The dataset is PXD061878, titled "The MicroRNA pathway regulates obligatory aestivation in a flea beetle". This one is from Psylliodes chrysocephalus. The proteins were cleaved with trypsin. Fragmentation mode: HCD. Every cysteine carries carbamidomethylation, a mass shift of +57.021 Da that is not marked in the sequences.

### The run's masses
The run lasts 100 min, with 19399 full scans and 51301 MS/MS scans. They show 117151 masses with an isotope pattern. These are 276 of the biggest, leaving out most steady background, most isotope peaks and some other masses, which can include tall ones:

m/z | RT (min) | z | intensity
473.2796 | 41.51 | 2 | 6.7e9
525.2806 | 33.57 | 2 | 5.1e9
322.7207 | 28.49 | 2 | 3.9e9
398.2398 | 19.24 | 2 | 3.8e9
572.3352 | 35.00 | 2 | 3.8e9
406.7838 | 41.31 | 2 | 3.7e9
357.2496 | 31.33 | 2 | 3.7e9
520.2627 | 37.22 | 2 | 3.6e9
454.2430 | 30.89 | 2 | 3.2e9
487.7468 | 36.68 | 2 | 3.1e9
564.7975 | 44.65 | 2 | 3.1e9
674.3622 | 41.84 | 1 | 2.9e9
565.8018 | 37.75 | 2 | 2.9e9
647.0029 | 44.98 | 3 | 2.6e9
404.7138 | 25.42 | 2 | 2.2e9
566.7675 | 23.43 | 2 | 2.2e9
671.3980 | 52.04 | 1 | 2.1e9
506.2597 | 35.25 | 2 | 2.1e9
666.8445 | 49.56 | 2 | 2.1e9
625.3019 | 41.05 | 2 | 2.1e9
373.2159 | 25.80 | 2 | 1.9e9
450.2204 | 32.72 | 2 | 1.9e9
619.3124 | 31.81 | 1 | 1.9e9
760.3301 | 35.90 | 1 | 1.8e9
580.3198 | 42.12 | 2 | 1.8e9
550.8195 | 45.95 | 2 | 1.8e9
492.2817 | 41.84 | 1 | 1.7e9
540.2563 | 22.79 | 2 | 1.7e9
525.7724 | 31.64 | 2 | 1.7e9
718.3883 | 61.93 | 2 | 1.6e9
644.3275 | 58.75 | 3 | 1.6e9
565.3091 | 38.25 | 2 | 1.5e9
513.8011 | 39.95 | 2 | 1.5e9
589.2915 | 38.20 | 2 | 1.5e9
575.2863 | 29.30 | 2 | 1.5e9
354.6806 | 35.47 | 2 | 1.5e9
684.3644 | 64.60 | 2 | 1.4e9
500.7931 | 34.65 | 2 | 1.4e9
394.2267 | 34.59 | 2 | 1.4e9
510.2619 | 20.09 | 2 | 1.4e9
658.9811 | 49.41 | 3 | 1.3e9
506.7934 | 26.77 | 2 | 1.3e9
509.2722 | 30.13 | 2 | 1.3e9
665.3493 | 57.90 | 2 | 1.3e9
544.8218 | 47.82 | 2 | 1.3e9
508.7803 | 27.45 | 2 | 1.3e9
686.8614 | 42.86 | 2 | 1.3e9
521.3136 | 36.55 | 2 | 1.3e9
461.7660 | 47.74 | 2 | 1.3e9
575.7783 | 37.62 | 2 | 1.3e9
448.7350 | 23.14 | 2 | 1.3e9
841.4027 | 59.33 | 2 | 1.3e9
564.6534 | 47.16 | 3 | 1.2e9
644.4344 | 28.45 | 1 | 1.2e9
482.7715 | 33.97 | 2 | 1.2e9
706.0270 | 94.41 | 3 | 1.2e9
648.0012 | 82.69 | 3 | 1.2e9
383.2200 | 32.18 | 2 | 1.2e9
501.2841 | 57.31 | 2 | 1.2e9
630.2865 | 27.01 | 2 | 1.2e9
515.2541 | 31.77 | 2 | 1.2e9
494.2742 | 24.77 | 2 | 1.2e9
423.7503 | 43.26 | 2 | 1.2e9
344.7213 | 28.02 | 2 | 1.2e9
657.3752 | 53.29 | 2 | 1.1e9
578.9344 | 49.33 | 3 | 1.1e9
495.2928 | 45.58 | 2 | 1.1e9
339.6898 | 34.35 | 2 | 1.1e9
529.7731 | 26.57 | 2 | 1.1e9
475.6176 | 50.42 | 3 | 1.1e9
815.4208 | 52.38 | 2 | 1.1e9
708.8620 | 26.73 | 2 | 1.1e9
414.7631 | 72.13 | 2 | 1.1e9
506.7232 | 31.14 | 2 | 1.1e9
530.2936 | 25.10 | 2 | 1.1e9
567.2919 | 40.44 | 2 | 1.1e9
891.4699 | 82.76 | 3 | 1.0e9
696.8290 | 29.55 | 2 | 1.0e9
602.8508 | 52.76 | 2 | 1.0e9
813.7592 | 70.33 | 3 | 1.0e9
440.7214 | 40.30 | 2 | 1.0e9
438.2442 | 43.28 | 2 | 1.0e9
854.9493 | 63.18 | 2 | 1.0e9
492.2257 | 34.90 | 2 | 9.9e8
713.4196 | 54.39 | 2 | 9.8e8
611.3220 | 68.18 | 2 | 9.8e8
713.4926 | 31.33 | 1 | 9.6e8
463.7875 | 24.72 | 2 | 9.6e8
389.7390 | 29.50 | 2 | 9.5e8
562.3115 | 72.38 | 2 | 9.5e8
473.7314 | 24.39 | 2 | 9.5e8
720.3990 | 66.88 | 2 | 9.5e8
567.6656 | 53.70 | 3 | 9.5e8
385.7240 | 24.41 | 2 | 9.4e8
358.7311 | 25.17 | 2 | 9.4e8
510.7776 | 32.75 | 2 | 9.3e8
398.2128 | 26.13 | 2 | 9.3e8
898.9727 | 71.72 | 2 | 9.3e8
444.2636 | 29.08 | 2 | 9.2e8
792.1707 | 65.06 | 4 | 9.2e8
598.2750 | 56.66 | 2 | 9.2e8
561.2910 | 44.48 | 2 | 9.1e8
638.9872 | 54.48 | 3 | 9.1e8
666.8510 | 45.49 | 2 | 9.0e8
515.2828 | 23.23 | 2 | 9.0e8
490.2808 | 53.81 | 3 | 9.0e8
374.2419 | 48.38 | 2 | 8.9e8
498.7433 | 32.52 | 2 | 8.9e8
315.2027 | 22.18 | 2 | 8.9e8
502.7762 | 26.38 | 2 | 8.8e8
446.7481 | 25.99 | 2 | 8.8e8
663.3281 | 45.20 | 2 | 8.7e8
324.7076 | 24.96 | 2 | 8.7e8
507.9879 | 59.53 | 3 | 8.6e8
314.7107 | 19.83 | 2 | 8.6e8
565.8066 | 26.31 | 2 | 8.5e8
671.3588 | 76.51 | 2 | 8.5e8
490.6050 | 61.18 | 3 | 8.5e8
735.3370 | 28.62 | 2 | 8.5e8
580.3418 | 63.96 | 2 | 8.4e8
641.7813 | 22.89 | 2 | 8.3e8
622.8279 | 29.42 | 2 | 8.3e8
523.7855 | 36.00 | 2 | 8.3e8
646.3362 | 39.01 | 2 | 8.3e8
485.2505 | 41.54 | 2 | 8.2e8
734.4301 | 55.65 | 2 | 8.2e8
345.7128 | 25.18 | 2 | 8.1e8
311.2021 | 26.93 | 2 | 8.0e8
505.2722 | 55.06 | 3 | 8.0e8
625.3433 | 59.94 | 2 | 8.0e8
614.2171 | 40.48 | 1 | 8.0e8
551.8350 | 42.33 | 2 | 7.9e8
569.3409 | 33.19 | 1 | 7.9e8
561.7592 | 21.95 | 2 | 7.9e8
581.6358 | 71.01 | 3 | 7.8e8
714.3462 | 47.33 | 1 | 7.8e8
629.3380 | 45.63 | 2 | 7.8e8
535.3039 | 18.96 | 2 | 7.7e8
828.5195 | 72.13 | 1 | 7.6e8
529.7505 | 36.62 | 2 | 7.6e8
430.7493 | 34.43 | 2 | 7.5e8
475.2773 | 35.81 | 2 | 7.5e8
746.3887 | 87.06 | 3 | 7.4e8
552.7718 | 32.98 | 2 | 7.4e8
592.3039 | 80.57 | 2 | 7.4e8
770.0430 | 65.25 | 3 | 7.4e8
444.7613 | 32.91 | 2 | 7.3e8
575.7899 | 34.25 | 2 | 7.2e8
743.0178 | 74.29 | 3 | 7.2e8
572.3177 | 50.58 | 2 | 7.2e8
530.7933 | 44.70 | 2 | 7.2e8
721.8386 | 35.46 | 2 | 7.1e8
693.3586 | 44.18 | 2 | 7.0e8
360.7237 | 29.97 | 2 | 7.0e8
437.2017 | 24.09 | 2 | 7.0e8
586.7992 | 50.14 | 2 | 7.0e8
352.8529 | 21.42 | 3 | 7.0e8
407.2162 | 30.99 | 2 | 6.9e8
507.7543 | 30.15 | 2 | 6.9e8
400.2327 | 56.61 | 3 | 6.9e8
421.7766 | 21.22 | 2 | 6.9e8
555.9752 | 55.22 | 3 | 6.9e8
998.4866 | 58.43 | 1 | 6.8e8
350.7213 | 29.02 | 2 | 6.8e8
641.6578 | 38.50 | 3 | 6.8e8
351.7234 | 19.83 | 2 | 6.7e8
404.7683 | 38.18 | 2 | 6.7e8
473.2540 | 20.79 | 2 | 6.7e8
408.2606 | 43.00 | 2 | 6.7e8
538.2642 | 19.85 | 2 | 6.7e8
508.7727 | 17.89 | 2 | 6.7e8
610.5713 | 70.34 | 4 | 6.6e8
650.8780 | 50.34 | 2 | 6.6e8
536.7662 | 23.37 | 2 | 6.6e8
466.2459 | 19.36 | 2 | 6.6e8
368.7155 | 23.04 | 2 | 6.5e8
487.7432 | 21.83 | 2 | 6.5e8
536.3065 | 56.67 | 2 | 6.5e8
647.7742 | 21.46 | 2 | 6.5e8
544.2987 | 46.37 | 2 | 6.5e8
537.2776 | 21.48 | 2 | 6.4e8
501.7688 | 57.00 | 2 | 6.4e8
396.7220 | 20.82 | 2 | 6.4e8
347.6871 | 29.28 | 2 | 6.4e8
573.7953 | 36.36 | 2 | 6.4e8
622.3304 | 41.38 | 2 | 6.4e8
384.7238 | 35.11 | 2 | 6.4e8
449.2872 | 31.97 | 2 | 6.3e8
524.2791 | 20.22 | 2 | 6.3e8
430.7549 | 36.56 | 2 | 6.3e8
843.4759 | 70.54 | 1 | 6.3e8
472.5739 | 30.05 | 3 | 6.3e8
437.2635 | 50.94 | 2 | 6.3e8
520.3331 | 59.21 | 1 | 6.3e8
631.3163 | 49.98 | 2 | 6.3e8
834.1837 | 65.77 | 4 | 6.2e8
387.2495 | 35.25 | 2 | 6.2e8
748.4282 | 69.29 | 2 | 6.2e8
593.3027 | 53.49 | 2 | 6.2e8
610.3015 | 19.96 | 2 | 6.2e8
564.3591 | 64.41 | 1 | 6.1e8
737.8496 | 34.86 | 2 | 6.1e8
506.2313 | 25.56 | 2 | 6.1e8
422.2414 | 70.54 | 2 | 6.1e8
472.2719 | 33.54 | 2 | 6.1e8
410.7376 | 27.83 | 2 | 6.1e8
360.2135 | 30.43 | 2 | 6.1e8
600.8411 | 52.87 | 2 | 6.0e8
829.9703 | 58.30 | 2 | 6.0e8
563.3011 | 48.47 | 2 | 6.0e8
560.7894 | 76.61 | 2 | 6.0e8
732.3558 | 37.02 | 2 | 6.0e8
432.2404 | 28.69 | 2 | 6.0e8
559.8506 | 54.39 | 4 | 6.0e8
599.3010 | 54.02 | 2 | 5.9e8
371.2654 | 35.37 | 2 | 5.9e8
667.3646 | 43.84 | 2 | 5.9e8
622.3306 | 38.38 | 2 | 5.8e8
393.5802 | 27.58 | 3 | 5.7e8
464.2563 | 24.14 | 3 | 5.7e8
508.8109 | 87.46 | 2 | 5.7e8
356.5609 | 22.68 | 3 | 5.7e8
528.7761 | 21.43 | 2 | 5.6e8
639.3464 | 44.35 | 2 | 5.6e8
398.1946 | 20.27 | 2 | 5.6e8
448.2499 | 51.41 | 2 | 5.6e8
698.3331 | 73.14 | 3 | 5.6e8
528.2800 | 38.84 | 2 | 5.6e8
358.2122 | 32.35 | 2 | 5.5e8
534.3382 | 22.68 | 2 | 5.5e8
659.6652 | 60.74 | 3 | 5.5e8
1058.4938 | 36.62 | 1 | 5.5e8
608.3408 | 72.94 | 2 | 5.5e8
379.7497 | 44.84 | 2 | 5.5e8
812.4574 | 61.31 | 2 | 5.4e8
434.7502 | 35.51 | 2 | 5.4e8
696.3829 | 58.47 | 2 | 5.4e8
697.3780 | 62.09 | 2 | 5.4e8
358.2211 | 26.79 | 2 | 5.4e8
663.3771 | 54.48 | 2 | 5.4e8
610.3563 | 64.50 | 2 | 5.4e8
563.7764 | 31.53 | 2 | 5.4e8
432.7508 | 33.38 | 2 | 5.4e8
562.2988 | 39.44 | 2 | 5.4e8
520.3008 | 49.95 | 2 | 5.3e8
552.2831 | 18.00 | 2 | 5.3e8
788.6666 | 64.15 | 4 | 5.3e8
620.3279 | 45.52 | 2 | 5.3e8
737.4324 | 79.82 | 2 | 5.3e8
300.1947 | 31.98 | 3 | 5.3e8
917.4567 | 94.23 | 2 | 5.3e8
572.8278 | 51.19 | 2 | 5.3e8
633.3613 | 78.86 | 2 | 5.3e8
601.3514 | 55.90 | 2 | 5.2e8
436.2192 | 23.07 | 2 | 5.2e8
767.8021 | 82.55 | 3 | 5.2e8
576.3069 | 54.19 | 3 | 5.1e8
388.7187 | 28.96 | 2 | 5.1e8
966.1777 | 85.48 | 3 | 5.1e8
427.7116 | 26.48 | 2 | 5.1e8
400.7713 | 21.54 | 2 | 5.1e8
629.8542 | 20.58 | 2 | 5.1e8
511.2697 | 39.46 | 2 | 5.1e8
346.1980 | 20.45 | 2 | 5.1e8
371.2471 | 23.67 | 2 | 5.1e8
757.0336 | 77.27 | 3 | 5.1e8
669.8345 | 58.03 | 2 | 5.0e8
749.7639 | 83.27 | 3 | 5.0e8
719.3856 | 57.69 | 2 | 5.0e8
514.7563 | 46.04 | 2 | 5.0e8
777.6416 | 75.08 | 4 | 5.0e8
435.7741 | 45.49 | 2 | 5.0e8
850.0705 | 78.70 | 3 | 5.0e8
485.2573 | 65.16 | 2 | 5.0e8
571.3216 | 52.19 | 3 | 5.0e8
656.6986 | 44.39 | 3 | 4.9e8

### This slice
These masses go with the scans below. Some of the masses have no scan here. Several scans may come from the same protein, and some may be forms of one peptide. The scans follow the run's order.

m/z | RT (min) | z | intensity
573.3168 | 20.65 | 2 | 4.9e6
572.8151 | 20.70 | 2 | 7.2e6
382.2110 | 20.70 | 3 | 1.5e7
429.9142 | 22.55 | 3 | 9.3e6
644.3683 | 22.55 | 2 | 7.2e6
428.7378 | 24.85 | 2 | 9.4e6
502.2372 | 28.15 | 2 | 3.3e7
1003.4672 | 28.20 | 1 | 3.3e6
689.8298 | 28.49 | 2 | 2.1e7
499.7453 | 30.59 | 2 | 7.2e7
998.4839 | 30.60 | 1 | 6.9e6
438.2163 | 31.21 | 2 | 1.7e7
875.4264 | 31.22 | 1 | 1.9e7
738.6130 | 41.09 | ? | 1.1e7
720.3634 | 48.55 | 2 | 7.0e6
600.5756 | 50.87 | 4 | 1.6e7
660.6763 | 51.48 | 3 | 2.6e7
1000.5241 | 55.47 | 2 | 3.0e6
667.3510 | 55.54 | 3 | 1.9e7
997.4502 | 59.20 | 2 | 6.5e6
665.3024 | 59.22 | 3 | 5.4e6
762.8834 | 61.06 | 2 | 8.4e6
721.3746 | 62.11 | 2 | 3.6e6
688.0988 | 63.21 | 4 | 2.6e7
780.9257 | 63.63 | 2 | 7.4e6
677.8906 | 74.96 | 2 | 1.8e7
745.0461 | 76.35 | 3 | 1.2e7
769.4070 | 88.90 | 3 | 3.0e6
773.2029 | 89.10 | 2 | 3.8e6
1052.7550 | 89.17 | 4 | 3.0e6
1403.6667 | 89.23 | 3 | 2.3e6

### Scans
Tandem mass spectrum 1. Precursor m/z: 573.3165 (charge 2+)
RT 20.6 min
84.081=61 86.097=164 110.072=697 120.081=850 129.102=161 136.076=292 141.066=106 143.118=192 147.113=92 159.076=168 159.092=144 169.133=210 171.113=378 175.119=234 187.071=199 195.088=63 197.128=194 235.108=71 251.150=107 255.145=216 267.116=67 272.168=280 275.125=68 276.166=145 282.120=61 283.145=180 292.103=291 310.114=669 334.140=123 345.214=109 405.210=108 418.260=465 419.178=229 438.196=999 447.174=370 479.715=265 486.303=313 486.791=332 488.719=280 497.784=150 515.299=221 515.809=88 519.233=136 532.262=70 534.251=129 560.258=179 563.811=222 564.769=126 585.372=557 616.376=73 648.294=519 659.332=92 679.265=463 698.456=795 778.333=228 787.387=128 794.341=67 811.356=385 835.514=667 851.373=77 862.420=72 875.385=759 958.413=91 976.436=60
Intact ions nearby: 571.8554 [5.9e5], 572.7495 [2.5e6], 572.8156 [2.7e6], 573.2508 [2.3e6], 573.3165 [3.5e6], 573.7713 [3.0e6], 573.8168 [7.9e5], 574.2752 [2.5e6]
Candidates:
1) DGHHLVTLPR isolated at M+1 99%
Annotation: y6 = 698.46; imm(H) = 110.07; b3 = 310.11; y7 = 835.51; y5 = 585.37; y7++ = 418.26; b4 = 447.17; y8++ = 486.79; y4 = 486.30; b3-H2O = 292.10; y1 = 175.12; a4 = 419.18; parent-H2O++ = 563.81; y9++ = 515.30; y2-NH3 = 255.15; b5 = 560.26; imm(L/I) = 86.10; internal-HL = 251.15; b6 = 659.33; a5 = 532.26; internal-HH = 275.13; internal-GH = 195.09; a3 = 282.12

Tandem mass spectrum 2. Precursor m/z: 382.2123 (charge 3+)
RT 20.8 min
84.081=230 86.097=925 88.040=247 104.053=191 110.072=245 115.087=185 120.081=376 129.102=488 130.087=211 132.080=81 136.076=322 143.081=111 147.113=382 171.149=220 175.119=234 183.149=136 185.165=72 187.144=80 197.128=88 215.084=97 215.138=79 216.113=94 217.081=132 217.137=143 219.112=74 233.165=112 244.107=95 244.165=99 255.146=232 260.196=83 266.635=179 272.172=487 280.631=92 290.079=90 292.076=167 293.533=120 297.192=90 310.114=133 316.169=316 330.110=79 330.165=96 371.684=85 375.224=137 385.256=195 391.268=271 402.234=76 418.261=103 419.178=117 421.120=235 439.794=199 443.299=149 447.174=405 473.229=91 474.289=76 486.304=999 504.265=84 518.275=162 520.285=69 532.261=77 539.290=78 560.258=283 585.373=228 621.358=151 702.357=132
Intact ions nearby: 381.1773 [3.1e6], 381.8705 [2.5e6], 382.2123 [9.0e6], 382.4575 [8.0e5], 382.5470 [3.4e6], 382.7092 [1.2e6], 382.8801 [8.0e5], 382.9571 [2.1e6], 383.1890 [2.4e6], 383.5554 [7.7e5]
Candidates:
1) DGHHLVTLPR 99%
Annotation: y4 = 486.30; imm(L/I) = 86.10; y2 = 272.17; b4 = 447.17; b5 = 560.26; a1 = 88.04; imm(H) = 110.07; y1 = 175.12; y2-NH3 = 255.15; y5 = 585.37; y3 = 385.26; b3 = 310.11; a4 = 419.18; y7++ = 418.26; b4-H2O++ = 215.08; b6++ = 330.17; b5++ = 280.63; internal-TL-H2O = 197.13; b7-H2O++ = 371.68; internal-TL-CO = 187.14; internal-TL = 215.14; a5 = 532.26

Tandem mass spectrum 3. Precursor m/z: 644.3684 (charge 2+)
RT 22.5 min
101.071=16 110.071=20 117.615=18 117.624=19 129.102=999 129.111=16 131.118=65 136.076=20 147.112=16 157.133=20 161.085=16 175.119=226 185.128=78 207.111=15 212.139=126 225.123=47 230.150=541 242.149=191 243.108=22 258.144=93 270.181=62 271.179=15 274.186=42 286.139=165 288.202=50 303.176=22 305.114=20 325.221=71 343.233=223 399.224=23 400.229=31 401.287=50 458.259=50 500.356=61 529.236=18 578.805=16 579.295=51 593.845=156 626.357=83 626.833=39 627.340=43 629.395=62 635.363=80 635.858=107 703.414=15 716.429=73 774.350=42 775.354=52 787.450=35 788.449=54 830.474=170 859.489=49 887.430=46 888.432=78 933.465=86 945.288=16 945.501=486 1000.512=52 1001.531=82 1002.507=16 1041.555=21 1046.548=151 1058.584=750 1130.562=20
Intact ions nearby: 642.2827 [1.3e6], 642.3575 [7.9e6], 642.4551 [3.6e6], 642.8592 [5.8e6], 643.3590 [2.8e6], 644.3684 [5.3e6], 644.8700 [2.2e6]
Candidates:
1) TKIDNSEVIIR 99%
Annotation: y9 = 1058.58; b2 = 230.15; y8 = 945.50; y1 = 175.12; b3 = 343.23; y7 = 830.47; y10++ = 593.85; b2-H2O = 212.14; parent-NH3++ = 635.86; parent-H2O++ = 635.36; y6 = 716.43; b3-H2O = 325.22; y5 = 629.40; y4 = 500.36; y3 = 401.29; b4 = 458.26; y2 = 288.20; y9-NH3 = 1041.56; y2-NH3 = 271.18

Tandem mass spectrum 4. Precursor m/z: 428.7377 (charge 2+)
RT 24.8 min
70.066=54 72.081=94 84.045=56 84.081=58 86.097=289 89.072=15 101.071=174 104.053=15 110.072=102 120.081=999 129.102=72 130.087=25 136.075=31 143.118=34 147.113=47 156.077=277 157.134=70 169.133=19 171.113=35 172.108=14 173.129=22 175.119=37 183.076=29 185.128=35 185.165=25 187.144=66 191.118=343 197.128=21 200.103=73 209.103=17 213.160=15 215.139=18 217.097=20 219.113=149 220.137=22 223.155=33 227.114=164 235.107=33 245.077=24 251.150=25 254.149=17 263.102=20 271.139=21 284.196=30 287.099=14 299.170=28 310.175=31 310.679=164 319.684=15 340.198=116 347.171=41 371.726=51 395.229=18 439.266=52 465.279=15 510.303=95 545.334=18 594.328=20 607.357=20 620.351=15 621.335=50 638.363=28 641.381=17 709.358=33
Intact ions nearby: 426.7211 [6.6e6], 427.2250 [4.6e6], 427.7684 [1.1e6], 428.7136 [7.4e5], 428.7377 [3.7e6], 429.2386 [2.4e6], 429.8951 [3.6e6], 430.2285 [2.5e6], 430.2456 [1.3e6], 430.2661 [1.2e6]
Candidates:
1) FAQAVLAH 99%
Annotation: imm(F) = 120.08; a2 = 191.12; imm(L/I) = 86.10; y1 = 156.08; imm(Q) = 101.07; y2 = 227.11; b2 = 219.11; y3 = 340.20; imm(H) = 110.07; y5 = 510.30; imm(V) = 72.08; internal-AQ = 200.10; internal-LA-CO = 157.13; imm(Q-NH3) = 84.05; y4 = 439.27; y6-NH3 = 621.34; b3 = 347.17; internal-LA = 185.13; internal-AV = 171.11; internal-AV-CO = 143.12; internal-AVL = 284.20; y6 = 638.36; internal-QAV = 299.17; internal-VL-CO = 185.17; y4++ = 220.14; internal-AQA = 271.14; y2-H2O = 209.10; internal-VL = 213.16; y6++ = 319.68; internal-AQ-CO = 172.11

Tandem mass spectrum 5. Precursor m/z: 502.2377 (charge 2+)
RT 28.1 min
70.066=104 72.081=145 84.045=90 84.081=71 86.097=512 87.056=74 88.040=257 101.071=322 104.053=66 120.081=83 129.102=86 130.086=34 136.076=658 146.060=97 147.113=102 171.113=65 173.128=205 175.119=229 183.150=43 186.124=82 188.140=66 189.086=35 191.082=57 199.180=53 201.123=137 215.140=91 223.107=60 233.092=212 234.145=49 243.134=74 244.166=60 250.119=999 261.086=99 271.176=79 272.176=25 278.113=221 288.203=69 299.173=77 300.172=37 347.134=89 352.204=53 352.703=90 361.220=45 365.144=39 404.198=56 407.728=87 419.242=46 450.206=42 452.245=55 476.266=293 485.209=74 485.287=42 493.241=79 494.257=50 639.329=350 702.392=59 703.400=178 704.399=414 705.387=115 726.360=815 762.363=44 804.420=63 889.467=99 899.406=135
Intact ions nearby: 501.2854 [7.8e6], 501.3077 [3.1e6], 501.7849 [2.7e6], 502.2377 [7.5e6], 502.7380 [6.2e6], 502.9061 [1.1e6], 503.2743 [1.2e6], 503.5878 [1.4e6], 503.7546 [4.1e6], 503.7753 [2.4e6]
Candidates:
1) NYSYGMLR 99%
Annotation: a2 = 250.12; y6 = 726.36; imm(Y) = 136.08; imm(L/I) = 86.10; y5 = 639.33; y4 = 476.27; y1 = 175.12; b2 = 278.11; b2-NH3 = 261.09; b3-H2O = 347.13; y2-NH3 = 271.18; a1 = 87.06; y2 = 288.20; imm(M) = 104.05; y3 = 419.24; b3 = 365.14

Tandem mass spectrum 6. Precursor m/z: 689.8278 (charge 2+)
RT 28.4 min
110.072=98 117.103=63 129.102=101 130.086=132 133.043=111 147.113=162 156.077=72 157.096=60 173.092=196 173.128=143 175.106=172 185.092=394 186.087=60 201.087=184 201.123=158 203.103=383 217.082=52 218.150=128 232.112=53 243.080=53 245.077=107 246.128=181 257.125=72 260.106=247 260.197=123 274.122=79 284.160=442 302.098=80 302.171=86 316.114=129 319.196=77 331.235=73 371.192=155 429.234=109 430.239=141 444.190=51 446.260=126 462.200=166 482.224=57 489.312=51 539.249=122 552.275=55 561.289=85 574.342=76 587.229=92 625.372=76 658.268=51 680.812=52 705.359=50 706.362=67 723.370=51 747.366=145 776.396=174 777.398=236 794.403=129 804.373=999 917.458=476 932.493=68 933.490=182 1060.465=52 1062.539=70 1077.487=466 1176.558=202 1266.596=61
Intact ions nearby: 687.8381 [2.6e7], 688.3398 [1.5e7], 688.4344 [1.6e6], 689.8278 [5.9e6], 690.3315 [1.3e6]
Candidates:
1) TTVCIGGEDDIAK 99%
Annotation: y8 = 804.37; y9 = 917.46; y10 = 1077.49; b3-H2O = 284.16; b2-H2O = 185.09; b2 = 203.10; internal-VC = 260.11; y11 = 1176.56; internal-CI-CO = 246.13; a2 = 175.11; b4 = 462.20; y1 = 147.11; y2-NH3 = 201.12; y1-NH3 = 130.09; y2 = 218.15; y4 = 446.26; y10++ = 539.25; imm(C(cam)) = 133.04; y4-NH3 = 429.23; internal-ED = 245.08; y1-H2O = 129.10; b3 = 302.17; y5 = 561.29; internal-GED = 302.10; internal-CI = 274.12; y3 = 331.24; internal-VC-CO = 232.11; y10-NH3 = 1060.47; internal-ED-CO = 217.08; b4-H2O = 444.19

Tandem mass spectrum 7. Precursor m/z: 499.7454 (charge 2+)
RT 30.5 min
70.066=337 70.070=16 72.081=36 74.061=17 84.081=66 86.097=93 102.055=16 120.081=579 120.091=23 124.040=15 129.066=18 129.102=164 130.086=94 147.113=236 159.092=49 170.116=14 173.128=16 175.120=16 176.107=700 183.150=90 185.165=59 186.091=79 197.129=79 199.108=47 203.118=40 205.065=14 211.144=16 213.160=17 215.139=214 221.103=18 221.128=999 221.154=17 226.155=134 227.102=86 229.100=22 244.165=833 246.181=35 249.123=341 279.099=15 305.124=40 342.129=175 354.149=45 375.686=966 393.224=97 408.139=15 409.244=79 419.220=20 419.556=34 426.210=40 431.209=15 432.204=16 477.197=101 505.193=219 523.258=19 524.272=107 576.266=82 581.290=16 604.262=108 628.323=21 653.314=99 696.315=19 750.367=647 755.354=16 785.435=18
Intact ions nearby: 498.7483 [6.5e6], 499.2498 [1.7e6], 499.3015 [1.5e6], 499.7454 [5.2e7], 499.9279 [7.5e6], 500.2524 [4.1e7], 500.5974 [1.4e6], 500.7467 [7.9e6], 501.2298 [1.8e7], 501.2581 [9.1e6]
Candidates:
1) FTPEDYVK 99%
Annotation: a2 = 221.13; y6++ = 375.69; y6 = 750.37; imm(F) = 120.08; b2 = 249.12; imm(P) = 70.07; y1 = 147.11; internal-PEDY = 505.19; internal-PED = 342.13; y1-H2O = 129.10; internal-PEDYV = 604.26; y4 = 524.27; y5 = 653.31; y1-NH3 = 130.09; internal-PE = 227.10; y3 = 409.24; imm(K-NH3) = 84.08; internal-TP = 199.11; y7++ = 426.21; imm(V) = 72.08; y2 = 246.18; imm(T) = 74.06; imm(E) = 102.06; internal-DY = 279.10; internal-EDY = 408.14

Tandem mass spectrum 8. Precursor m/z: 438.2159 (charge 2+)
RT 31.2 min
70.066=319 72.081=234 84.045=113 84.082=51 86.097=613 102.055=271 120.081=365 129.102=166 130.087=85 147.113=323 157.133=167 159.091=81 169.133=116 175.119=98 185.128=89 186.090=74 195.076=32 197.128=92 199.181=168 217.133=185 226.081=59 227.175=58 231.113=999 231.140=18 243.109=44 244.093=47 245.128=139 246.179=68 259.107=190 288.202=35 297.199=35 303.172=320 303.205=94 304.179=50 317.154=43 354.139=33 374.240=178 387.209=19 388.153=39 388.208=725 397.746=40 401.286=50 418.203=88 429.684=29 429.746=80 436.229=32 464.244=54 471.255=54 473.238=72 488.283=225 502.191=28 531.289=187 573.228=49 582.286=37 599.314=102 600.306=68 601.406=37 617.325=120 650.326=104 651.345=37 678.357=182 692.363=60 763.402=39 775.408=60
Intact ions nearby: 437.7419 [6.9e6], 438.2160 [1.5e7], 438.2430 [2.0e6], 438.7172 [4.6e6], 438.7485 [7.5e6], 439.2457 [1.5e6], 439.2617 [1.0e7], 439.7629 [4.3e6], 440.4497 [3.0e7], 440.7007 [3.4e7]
Candidates:
1) (-17.03)-QFENAGVK 99%
Annotation: a2 = 231.11; imm(F) = 120.08; y1 = 147.11; imm(E) = 102.06; imm(V) = 72.08; y5 = 488.28; b2 = 259.11; y4 = 374.24; y1-H2O = 129.10; y6 = 617.33; a1 = 84.05; y6-H2O = 599.31; y3 = 303.21; y1-NH3 = 130.09; y6-NH3 = 600.31; y2 = 246.18; y5-NH3 = 471.26; imm(K-NH3) = 84.08; b5 = 573.23; internal-NAG = 243.11; b3 = 388.15; b4 = 502.19
Probably mixed in: VPFIDQR (2+, m/z 437.74): y1 = 175.12; b2 = 197.13; y3 = 418.20; y4 = 531.29; y5 = 678.36; y6 = 775.41

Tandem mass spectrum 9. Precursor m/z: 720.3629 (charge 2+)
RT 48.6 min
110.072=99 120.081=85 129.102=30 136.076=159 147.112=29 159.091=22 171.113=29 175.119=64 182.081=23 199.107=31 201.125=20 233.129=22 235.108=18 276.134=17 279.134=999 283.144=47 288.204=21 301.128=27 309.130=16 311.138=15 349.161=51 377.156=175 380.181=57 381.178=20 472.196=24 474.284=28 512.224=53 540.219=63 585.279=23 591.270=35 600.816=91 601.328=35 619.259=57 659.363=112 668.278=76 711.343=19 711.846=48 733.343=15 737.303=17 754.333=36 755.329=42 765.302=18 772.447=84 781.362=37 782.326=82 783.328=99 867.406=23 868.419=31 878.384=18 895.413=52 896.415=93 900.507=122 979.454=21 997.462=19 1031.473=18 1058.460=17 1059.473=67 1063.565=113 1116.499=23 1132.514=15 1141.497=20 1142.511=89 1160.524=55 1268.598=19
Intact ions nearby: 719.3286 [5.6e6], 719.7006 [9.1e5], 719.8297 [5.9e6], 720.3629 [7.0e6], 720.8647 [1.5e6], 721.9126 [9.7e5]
Candidates:
1) (-17.03)-QQHYQLGQWLR 99%
Annotation: b3 = 377.16; imm(Y) = 136.08; y7 = 900.51; y8 = 1063.57; y5 = 659.36; imm(H) = 110.07; y9++ = 600.82; y6 = 772.45; b5 = 668.28; y1 = 175.12; b4 = 540.22; a4 = 512.22; a3 = 349.16; parent-NH3++ = 711.85; b6 = 781.36; y3 = 474.28; imm(W) = 159.09; y2 = 288.20

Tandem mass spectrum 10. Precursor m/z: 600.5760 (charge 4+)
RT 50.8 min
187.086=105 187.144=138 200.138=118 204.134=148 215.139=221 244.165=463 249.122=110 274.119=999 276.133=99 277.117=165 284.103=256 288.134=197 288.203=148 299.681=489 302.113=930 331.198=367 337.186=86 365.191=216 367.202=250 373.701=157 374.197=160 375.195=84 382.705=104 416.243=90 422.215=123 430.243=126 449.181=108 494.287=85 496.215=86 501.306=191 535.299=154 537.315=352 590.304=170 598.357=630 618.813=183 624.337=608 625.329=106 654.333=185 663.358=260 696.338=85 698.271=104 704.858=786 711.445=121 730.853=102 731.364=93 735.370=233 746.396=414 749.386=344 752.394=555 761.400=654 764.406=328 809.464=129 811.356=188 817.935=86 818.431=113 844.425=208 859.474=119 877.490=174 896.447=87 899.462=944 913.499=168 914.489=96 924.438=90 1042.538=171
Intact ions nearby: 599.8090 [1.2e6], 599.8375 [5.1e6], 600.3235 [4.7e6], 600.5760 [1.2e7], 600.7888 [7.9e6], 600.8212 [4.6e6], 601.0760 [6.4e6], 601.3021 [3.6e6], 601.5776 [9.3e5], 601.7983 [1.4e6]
Candidates:
1) NIHGLQTLLTAGHESDLPGISPK isolated at M+1 99%
Annotation: y14++ = 704.86; y15++ = 761.40; y6 = 598.36; y15-H2O++ = 752.39; y6++ = 299.68; y2 = 244.17; b7-H2O = 746.40; y3 = 331.20; b7 = 764.41; b6 = 663.36; internal-TL = 215.14; b3 = 365.19; b16++ = 844.43; y5 = 501.31; y13++ = 654.33; y12++ = 618.81; b8 = 877.49; y10 = 1042.54; y11++ = 590.30; y9 = 913.50; b7-NH3++ = 374.20; b7-H2O++ = 373.70; b5 = 535.30; internal-TL-CO = 187.14; b8-H2O++ = 430.24; b4 = 422.22; y7 = 711.45; b8-H2O = 859.47; a2 = 200.14; y16++ M+1 = 818.43; b7++ = 382.71; y16++ = 817.94; y14-NH3++ = 696.34

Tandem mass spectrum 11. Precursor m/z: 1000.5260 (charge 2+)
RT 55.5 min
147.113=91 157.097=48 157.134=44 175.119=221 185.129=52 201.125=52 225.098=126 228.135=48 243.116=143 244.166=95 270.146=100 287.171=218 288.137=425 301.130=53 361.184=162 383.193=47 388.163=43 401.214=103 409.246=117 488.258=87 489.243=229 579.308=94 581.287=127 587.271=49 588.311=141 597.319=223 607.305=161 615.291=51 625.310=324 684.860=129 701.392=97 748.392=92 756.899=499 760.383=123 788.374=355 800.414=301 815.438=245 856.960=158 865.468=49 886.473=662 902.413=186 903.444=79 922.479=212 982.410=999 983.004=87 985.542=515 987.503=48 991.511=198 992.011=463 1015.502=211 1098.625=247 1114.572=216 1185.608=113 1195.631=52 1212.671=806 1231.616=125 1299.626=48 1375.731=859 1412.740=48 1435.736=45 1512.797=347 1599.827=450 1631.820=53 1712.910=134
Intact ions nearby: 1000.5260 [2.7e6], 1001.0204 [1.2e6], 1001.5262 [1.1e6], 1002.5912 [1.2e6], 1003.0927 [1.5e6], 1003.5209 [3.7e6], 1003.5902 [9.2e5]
Candidates:
1) GVMLSHYNLVANLVQGER 99%
Annotation: y12 = 1375.73; y11 = 1212.67; y8 = 886.47; y9 = 985.54; y13++ = 756.90; parent-NH3++ = 992.01; y14 = 1599.83; b3 = 288.14; b7 = 788.37; y13 = 1512.80; b6 = 625.31; y14++ = 800.41; y10 = 1098.63; y7 = 815.44; y4 = 489.24; a6 = 597.32; y1 = 175.12; b10 = 1114.57; y16++ = 922.48; b9 = 1015.50; parent-H2O++ = 991.51; b8 = 902.41; y3 = 361.18; b6-H2O = 607.31; y15++ = 856.96; y5 = 588.31; y15 = 1712.91; internal-SH = 225.10; a7 = 760.38; b11 = 1185.61; y6 = 701.39; y13-NH3++ = 748.39; b5 = 488.26; internal-HY = 301.13; y11-NH3 = 1195.63; internal-LS = 201.13; b2 = 157.10; internal-NL = 228.14; b13 = 1412.74; a9 = 987.50; internal-SHY = 388.16

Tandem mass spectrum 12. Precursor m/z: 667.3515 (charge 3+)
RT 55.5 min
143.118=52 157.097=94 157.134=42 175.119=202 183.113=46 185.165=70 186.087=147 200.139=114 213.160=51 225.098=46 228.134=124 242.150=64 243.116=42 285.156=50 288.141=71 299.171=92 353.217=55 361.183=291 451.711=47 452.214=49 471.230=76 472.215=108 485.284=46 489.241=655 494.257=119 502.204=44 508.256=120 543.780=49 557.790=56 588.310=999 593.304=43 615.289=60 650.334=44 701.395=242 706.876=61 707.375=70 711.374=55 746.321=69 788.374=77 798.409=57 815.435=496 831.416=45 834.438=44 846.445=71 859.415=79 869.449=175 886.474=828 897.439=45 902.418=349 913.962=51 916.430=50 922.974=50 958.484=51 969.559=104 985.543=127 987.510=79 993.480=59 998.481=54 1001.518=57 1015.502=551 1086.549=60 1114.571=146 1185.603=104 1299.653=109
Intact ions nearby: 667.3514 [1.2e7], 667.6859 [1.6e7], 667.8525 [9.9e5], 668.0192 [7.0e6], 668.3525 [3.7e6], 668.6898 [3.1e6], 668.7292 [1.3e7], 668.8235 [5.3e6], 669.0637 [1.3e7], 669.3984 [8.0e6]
The same neutral mass as scan 11, at another charge and at about the same time. The peaks in common include that scan's y1, y3, y4, y5, y6, y7, y8 and y9.
Candidates:
1) GVMLSHYNLVANLVQGER 99%
Annotation: y5 = 588.31; y8 = 886.47; y4 = 489.24; b9 = 1015.50; y7 = 815.44; b8 = 902.42; y3 = 361.18; y6 = 701.40; y1 = 175.12; y8-NH3 = 869.45; internal-AN = 186.09; b10 = 1114.57; y9 = 985.54; internal-NL = 228.13; b9++ = 508.26; internal-NL-CO = 200.14; b12 = 1299.65; y4-NH3 = 472.22; b11 = 1185.60; b2 = 157.10; internal-ANL = 299.17; a9 = 987.51; b7 = 788.37; y4-H2O = 471.23; b3 = 288.14; internal-LV-CO = 185.17; b13++ M+1 = 707.38; b13++ = 706.88; y7-NH3 = 798.41; b10++ = 557.79; b9-NH3 = 998.48; internal-LV = 213.16; y16-NH3++ = 913.96; internal-VAN = 285.16; b8++ M+1 = 452.21; b8++ = 451.71; internal-SH = 225.10; b12++ = 650.33; internal-SHYN = 502.20; b11++ = 593.30

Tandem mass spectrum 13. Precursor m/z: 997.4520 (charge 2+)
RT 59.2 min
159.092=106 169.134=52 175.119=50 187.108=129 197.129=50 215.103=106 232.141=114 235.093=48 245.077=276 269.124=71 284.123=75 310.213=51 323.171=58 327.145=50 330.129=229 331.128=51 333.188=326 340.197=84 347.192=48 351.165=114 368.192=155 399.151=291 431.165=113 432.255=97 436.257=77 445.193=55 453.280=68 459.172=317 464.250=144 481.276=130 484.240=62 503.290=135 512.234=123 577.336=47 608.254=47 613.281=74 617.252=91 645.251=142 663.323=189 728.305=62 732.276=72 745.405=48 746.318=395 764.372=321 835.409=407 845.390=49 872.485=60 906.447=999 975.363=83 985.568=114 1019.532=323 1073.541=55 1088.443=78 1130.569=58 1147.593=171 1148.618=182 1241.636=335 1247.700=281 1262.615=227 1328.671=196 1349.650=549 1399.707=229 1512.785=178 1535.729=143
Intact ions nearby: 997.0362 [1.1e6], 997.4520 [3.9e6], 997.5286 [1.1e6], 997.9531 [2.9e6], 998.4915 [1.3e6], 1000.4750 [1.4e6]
Candidates:
1) DVDEWSDQIAATCAVTGR 99%
Annotation: y9 = 906.45; y13 = 1349.65; y8 = 835.41; y3 = 333.19; y10 = 1019.53; y7 = 764.37; b4 = 459.17; internal-DE = 245.08; b3 = 330.13; y12 = 1262.62; y6 = 663.32; y11 = 1147.59; y14 = 1535.73; b5 = 645.25; y5 = 503.29; a2 = 187.11; y2 = 232.14; imm(W) = 159.09; b2 = 215.10; y4 = 432.26; a5 = 617.25; b8 = 975.36; b9 = 1088.44; b6 = 732.28; y11-NH3 = 1130.57; y1 = 175.12
Probably mixed in: NGPVIIASPAGGVDIEGVAEK (2+, m/z 997.03): b3 = 269.12; y3 = 347.19; b4 = 368.19; b5 = 481.28; y7 = 745.41; y11 = 1073.54; y13 = 1241.64; y14 = 1328.67; y15 = 1399.71; y16 = 1512.79

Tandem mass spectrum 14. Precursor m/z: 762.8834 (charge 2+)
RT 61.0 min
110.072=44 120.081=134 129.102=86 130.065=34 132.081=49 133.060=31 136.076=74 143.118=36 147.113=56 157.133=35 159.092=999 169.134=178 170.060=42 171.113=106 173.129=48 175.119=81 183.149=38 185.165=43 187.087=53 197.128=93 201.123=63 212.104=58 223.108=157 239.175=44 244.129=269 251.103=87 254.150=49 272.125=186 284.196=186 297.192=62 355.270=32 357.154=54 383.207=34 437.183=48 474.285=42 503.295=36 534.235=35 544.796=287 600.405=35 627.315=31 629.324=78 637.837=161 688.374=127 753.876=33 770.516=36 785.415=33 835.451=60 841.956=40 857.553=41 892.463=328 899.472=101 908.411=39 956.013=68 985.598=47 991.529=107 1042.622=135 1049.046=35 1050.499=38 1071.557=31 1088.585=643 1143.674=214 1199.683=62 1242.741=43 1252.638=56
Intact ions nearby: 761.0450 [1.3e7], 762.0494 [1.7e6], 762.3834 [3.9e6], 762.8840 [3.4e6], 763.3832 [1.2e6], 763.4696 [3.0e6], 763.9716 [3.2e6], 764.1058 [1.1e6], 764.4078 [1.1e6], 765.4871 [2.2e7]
Candidates:
1) SYWPVGFGQLTNR 99%
Annotation: imm(W) = 159.09; y10 = 1088.59; y8 = 892.46; y10++ = 544.80; internal-PV-CO = 169.13; y11++ = 637.84; a2 = 223.11; imm(F) = 120.08; y6 = 688.37; y9 = 991.53; internal-PV = 197.13; b2 = 251.10; y1 = 175.12; y11-NH3++ = 629.32; imm(Y) = 136.08; internal-PVG = 254.15; b3 = 437.18; y4 = 503.30; b4 = 534.24; internal-WPV = 383.21; parent-H2O++ = 753.88; y10-NH3 = 1071.56
Probably mixed in: VALVTGGASGIGLAIVK (2+, m/z 763.47): y1 = 147.11; b2 = 171.11; b3 = 284.20; y6 = 600.41; y8 = 770.52; y11 = 985.60; y12 = 1042.62; y13 = 1143.67; y14 = 1242.74

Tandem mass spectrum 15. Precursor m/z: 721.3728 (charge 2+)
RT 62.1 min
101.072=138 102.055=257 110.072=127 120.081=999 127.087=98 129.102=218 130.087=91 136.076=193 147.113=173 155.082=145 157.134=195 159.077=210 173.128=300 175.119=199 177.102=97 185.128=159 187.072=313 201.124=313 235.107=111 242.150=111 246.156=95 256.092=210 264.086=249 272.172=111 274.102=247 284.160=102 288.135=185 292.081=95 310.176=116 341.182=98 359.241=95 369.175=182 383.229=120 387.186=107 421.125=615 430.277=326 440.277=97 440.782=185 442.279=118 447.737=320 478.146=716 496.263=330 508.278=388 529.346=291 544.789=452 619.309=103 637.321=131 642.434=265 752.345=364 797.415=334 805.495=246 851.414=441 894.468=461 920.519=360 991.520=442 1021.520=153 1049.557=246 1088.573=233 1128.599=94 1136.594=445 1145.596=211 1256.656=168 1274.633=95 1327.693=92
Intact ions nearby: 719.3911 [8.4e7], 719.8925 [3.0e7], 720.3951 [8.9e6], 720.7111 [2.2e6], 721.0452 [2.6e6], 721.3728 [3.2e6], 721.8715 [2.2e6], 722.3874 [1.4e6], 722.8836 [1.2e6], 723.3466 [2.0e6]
Candidates:
1) GTFSEDYLVALAR 99%
Annotation: imm(F) = 120.08; y10 = 1136.59; y8 = 920.52; y4 = 430.28; y5 = 529.35; y6 = 642.43; imm(E) = 102.06; y9 = 1049.56; y7 = 805.50; b2 = 159.08; y1 = 175.12; imm(Y) = 136.08; b3-H2O = 288.14; y3 = 359.24; y2 = 246.16

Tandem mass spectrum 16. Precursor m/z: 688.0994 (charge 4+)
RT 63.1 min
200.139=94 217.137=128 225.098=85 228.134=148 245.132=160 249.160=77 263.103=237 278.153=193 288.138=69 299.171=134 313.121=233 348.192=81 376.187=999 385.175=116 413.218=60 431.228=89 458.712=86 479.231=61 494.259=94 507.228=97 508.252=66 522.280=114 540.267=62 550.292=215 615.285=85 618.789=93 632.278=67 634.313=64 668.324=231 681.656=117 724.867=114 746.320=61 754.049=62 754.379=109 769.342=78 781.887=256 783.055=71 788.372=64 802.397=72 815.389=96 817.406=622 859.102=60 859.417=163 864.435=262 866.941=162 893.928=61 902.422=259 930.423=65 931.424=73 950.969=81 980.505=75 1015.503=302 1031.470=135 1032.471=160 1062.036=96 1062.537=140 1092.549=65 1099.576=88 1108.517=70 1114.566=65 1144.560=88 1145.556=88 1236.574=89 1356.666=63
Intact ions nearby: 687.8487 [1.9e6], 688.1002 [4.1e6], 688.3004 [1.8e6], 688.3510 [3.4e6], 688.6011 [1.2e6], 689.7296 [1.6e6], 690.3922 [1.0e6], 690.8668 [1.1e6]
Candidates:
1) GVMLSHYNLVANLVQGEREDLMMK isolated at M+2 99%
Annotation: y14++ = 817.41; b9 = 1015.50; y22+++ = 864.44; b8 = 902.42; y13++ = 781.89; y11++ = 668.32; y2 = 278.15; y15++ = 866.94; y18++ M+1 = 1062.54; internal-ANL = 299.17; y4 = 522.28; y12++ = 724.87; y19+++ M+1 = 754.38; y18++ = 1062.04; y10++ = 618.79; y10 = 1236.57; y17++ = 980.51; y20+++ = 783.06; y9 = 1108.52; b3 = 288.14; b9++ = 508.25; b10 = 1114.57; b7 = 788.37; y19+++ = 754.05

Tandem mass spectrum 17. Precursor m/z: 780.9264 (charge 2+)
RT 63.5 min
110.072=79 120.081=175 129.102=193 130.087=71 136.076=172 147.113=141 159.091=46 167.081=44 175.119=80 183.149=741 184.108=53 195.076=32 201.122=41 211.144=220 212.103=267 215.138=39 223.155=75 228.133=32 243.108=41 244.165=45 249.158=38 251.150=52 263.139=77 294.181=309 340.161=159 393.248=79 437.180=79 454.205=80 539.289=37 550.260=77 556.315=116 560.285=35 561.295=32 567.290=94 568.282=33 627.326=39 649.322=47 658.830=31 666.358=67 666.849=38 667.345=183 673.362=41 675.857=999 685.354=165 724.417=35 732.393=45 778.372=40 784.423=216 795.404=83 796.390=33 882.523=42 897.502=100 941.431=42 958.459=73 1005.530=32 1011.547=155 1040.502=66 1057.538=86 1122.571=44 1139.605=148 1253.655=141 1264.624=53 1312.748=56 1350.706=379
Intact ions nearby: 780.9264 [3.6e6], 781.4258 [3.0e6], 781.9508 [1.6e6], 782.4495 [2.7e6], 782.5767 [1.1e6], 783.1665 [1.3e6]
Candidates:
1) PIPNQNLVEYVFK 99%
Annotation: y11++ = 675.86; a2 = 183.15; y11 = 1350.71; y2 = 294.18; internal-PN = 212.10; b2 = 211.14; y6 = 784.42; y1-H2O = 129.10; y5-H2O = 667.35; imm(F) = 120.08; imm(Y) = 136.08; y5 = 685.35; internal-PNQ = 340.16; y8 = 1011.55; y9 = 1139.61; y10 = 1253.66; y1 = 147.11; y4 = 556.32; y7 = 897.50; internal-PNQNL = 567.29; internal-PNQN = 454.21; y3 = 393.25; internal-YV = 263.14; y1-NH3 = 130.09; internal-PNQNLV = 666.36; internal-PN-CO = 184.11; y12++ = 732.39; y9-NH3 = 1122.57; internal-NQ = 243.11; y10++ = 627.33; y11-H2O++ = 666.85; y4-NH3 = 539.29; b9 = 1005.53; y9-H2O++ = 561.30; internal-NL = 228.13

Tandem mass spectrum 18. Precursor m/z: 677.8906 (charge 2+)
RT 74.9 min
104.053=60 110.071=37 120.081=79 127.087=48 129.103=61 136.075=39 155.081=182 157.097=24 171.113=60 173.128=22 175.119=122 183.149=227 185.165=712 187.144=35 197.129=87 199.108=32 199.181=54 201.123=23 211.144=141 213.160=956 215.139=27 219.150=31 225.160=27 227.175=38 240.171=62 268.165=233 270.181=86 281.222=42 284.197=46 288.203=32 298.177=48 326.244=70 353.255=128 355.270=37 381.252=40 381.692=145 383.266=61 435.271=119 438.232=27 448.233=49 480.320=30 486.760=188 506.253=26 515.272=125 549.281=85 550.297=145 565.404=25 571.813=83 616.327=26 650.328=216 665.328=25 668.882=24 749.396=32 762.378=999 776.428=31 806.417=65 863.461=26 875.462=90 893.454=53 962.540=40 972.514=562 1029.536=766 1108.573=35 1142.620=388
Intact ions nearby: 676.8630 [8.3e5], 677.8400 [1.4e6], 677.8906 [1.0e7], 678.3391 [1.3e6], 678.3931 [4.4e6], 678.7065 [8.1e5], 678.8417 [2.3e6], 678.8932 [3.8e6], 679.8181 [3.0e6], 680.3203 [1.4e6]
Candidates:
1) VLLGPLPDDFLR 99%
Annotation: y6 = 762.38; b2 = 213.16; y9 = 1029.54; a2 = 185.17; y8 = 972.51; y10 = 1142.62; internal-LGP = 268.17; internal-PL-CO = 183.15; y8++ = 486.76; internal-GP = 155.08; y6++ = 381.69; y4 = 550.30; internal-PL = 211.14; y9++ = 515.27; y1 = 175.12; y3 = 435.27; y7 = 875.46; y10++ = 571.81; imm(F) = 120.08; b3 = 326.24; b4 = 383.27; internal-LG = 171.11; internal-LL-CO = 199.18; internal-GP-CO = 127.09; internal-LLG = 284.20; internal-LLGP = 381.25; internal-LL = 227.18; a4 = 355.27; y2 = 288.20; b5 = 480.32; y7++ = 438.23; y5 = 665.33; parent-H2O++ = 668.88

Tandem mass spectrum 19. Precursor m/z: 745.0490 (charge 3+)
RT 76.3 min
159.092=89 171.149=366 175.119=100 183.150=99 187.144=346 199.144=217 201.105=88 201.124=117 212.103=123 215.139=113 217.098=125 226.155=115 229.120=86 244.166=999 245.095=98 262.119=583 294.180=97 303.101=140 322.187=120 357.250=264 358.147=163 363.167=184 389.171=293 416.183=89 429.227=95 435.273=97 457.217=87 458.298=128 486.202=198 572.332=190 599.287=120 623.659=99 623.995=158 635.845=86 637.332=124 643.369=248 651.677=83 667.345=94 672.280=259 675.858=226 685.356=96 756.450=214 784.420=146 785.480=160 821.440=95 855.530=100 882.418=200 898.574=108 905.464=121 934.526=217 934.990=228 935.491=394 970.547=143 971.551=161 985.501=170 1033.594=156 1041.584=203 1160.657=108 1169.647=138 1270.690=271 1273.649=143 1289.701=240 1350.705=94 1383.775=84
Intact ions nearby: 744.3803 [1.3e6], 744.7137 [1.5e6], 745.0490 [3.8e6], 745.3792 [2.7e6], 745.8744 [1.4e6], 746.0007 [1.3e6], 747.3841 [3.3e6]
Candidates:
1) SPLGDSDPIPNQNLVEYVFK isolated at M+1 80%
2) another sequence or form 20%
Annotation: b7 = 672.28; y11++ = 675.86; b9 = 882.42; y6 = 784.42; y2 = 294.18; y5 = 685.36; y11 = 1350.71; y5-H2O = 667.35

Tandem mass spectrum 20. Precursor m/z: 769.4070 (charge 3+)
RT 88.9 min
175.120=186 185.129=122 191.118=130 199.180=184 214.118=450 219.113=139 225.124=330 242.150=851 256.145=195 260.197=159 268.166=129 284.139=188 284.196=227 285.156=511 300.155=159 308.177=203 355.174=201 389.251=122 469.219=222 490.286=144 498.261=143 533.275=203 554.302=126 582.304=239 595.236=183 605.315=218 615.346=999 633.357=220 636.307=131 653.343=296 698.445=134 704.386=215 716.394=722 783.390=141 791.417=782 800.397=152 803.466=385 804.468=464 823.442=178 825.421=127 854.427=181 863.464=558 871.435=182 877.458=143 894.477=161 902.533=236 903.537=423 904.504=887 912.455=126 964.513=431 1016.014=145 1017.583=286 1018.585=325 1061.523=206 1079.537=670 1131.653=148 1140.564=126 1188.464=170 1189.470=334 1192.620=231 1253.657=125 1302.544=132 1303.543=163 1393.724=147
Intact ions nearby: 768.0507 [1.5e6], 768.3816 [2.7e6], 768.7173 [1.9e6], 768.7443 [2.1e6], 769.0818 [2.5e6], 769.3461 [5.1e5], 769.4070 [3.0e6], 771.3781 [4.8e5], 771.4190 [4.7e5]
Candidates:
1) LQPWANLAFALDTFTPELTR isolated at M+2 99%
Annotation: y5 = 615.35; b2 = 242.15; y6 = 716.39; y9 = 1079.54; y7 = 863.46; y8 = 964.51; b2-NH3 = 225.12; internal-PWANLA = 653.34; internal-PWANL = 582.30; y10 = 1192.62; internal-PWAN = 469.22; y9-H2O = 1061.52; y5++ = 308.18; internal-PWA = 355.17; y1 = 175.12; b7 = 823.44; b8 = 894.48; internal-ALD = 300.16; b8-NH3 = 877.46; y3 = 389.25

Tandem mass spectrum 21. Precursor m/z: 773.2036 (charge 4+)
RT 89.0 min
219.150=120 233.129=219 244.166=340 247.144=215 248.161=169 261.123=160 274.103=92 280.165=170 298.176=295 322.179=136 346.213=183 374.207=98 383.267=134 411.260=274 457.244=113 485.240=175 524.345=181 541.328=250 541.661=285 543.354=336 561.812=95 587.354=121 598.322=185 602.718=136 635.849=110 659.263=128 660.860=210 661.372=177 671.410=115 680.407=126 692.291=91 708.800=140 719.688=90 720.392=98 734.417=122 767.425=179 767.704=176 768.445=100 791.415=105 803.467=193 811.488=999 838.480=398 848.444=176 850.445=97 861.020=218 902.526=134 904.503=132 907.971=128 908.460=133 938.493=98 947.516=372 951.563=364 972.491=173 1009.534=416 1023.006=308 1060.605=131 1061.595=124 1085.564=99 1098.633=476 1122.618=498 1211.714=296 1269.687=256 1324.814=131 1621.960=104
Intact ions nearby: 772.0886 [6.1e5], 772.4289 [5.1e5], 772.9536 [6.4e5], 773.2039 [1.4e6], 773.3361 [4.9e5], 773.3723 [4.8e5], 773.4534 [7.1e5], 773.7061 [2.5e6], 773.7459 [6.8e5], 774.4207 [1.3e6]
Candidates:
1) ALSTYKPTFLFVVPSLLLFLASHPVVTK isolated at M+1 90%
Annotation: y15++ = 811.49; b10 = 1122.62; y10 = 1098.63; b9 = 1009.53; y8 = 838.48; y9 = 951.56; a3 = 244.17; y5 = 543.35; y11 = 1211.71; internal-PSL = 298.18; y15+++ M+1 = 541.66; internal-PSLL = 411.26; b11 = 1269.69; y15+++ = 541.33; y16++ = 861.02; internal-FV = 247.14; internal-FVV = 346.21; internal-PSLLL = 524.35; y8+++ = 280.17; y2 = 248.16; y12 = 1324.81; b19-H2O++ = 1060.61; y6 = 680.41; b13++ = 734.42; internal-FV-CO = 219.15; internal-PSLLLF = 671.41; y15 = 1621.96; parent-H2O++++ = 768.45; b10++ = 561.81

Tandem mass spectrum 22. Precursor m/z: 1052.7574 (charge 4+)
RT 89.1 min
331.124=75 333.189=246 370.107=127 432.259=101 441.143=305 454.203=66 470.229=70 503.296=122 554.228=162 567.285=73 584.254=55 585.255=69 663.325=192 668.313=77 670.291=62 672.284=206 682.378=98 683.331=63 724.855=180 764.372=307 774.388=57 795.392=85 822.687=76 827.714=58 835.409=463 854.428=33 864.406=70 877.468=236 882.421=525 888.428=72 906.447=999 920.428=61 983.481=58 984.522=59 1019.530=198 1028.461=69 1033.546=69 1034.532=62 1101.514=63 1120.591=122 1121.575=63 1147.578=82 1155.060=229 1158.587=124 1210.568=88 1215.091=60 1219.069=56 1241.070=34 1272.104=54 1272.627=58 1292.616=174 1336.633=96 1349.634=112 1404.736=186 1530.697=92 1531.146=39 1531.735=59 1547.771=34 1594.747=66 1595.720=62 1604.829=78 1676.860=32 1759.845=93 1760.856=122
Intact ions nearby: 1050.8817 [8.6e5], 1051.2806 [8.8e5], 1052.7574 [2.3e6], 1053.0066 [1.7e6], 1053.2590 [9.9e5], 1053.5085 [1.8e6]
Candidates:
1) SPLGDSDPIPNQNLVEYVFKDVDEWSDQIAATCAVTGR isolated at M+1 90%
Annotation: y9 = 906.45; b9 = 882.42; y8 = 835.41; y7 = 764.37; y3 = 333.19; b7 = 672.28; y10 = 1019.53; y6 = 663.33; y5 = 503.30; y13 = 1349.63; y4 = 432.26; b24++ = 1336.63; y31-NH3++ = 1759.85; b27++ = 1530.70; y11 = 1147.58; internal-SDQ = 331.12; internal-PNQNL = 567.29; y9-H2O = 888.43; b5 = 470.23; b9-H2O = 864.41; internal-PLGDSD = 585.26; b28++ = 1594.75; internal-PNQN = 454.20; y24+++ = 920.43; b23++ = 1272.10; b15 = 1547.77; a9 = 854.43

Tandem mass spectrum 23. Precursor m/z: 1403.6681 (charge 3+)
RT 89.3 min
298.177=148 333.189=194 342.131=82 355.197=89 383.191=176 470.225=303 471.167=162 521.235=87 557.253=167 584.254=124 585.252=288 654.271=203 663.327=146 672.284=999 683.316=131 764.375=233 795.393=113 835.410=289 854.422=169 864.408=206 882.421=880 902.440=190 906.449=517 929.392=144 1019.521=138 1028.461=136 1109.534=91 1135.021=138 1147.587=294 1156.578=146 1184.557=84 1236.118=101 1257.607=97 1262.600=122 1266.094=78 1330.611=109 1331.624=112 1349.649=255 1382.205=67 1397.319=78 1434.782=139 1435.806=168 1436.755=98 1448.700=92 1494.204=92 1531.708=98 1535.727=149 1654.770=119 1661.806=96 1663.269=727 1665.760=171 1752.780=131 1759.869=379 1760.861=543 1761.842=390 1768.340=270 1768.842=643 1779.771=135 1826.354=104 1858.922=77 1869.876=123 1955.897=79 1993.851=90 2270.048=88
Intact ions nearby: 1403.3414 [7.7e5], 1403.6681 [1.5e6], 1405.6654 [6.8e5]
Candidates:
1) SPLGDSDPIPNQN(+0.98)LVEYVFKDVDEWSDQIAATCAVTGR isolated at M+1 75%
2) SPLGDSDPIPN(+0.98)QNLVEYVFKDVDEWSDQIAATCAVTGR isolated at M+1 5%
3) another sequence or form 20%
Annotation (top candidate): b7 = 672.28; b9 = 882.42; y31++ = 1768.84; y9 = 906.45; y31-H2O++ = 1759.87; b5 = 470.23; y11 = 1147.59; y8 = 835.41; internal-PLGDSD = 585.25; y13 = 1349.65; y7 = 764.38; b9-H2O = 864.41; b7-H2O = 654.27; y3 = 333.19; internal-PLGD = 383.19; a9 = 854.42; b6 = 557.25; y14 = 1535.73; b3 = 298.18; y6 = 663.33; b21-H2O++ = 1156.58; y10 = 1019.52; y20++ = 1135.02; y16 = 1779.77; y33++ = 1869.88; y12 = 1262.60; y29-H2O++ = 1654.77; y13-H2O = 1331.62; y23++ = 1330.61; y32++ = 1826.35; b15-NH3 = 1531.71; y22-NH3++ = 1257.61; y26++ = 1494.20; b4 = 355.20; y21++ = 1184.56; y35++ = 1955.90; parent-H2O+++ = 1397.32; y22++ = 1266.09

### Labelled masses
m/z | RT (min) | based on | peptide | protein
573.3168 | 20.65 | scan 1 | DGHHLVTLPR isolated at M+1 | Luciferin 4-monooxygenase (A0A9P0CUF8)
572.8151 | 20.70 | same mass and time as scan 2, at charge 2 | DGHHLVTLPR | Luciferin 4-monooxygenase (A0A9P0CUF8)
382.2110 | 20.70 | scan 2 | DGHHLVTLPR | Luciferin 4-monooxygenase (A0A9P0CUF8)
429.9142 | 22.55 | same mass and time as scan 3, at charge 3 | TKIDNSEVIIR | Luciferin 4-monooxygenase (A0A9P0CUF8)
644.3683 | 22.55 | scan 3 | TKIDNSEVIIR | Luciferin 4-monooxygenase (A0A9P0CUF8)
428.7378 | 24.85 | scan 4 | FAQAVLAH | Luciferin 4-monooxygenase (A0A9P0CUF8)
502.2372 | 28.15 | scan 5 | NYSYGMLR | Luciferin 4-monooxygenase (A0A9P0CUF8)
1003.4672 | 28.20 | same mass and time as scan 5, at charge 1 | NYSYGMLR | Luciferin 4-monooxygenase (A0A9P0CUF8)
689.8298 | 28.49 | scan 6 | TTVCIGGEDDIAK | Luciferin 4-monooxygenase (A0A9P0CUF8)
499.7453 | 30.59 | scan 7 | FTPEDYVK | Luciferin 4-monooxygenase (A0A9P0CUF8)
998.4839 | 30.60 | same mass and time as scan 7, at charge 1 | FTPEDYVK | Luciferin 4-monooxygenase (A0A9P0CUF8)
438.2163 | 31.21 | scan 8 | (-17.03)-QFENAGVK | Luciferin 4-monooxygenase (A0A9P0CUF8)
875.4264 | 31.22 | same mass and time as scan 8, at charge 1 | (-17.03)-QFENAGVK | Luciferin 4-monooxygenase (A0A9P0CUF8)
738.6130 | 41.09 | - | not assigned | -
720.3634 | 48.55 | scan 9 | (-17.03)-QQHYQLGQWLR | acid phosphatase (A0A9P0CZ68)
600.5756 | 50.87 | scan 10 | NIHGLQTLLTAGHESDLPGISPK isolated at M+1 | Luciferin 4-monooxygenase (A0A9P0CUF8)
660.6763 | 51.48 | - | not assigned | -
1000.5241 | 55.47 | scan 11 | GVMLSHYNLVANLVQGER | Luciferin 4-monooxygenase (A0A9P0CUF8)
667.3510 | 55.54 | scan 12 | GVMLSHYNLVANLVQGER | Luciferin 4-monooxygenase (A0A9P0CUF8)
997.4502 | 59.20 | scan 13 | DVDEWSDQIAATCAVTGR | Luciferin 4-monooxygenase (A0A9P0CUF8)
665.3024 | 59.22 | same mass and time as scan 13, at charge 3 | DVDEWSDQIAATCAVTGR | Luciferin 4-monooxygenase (A0A9P0CUF8)
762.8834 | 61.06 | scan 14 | SYWPVGFGQLTNR | acid phosphatase (A0A9P0CZ68)
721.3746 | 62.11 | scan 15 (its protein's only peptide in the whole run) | GTFSEDYLVALAR | XRN2-binding (XTBD) domain-containing protein (A0A9P0CJT0) (rests on one peptide)
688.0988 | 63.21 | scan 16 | GVMLSHYNLVANLVQGEREDLMMK isolated at M+2 | Luciferin 4-monooxygenase (A0A9P0CUF8)
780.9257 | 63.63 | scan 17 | PIPNQNLVEYVFK | Luciferin 4-monooxygenase (A0A9P0CUF8)
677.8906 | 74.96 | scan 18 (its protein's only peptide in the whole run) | VLLGPLPDDFLR | Toll-interacting protein (A0A9P0GEC8) (rests on one peptide)
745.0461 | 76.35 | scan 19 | SPLGDSDPIPNQNLVEYVFK isolated at M+1 (uncertain) | Luciferin 4-monooxygenase (A0A9P0CUF8), if the peptide is right
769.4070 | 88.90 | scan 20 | LQPWANLAFALDTFTPELTR isolated at M+2 | acid phosphatase (A0A9P0CZ68)
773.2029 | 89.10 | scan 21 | ALSTYKPTFLFVVPSLLLFLASHPVVTK isolated at M+1 | Luciferin 4-monooxygenase (A0A9P0CUF8)
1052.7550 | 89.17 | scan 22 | SPLGDSDPIPNQNLVEYVFKDVDEWSDQIAATCAVTGR isolated at M+1 | Luciferin 4-monooxygenase (A0A9P0CUF8)
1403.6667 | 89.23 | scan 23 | SPLGDSDPIPNQN(+0.98)LVEYVFKDVDEWSDQIAATCAVTGR isolated at M+1 (uncertain) | Luciferin 4-monooxygenase (A0A9P0CUF8)

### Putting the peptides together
- Scans 1, 2, 3, 4, 5, 6, 7, 8, 10, 11, 12, 13, 16, 17, 21, 22 and 23: 14 peptides of Luciferin 4-monooxygenase (PSYICH_LOCUS7509, A0A9P0CUF8). These scans cover residues 68-113, 119-126, 174-181, 205-240, 257-280, 312-357 and 383-393 of its 597 residues. Scan 19 may belong here too.
- Scans 9, 14 and 20: 3 peptides of acid phosphatase (PSYICH_LOCUS12893, A0A9P0CZ68). These scans cover residues 50-62, 65-75 and 222-241 of its 414 residues.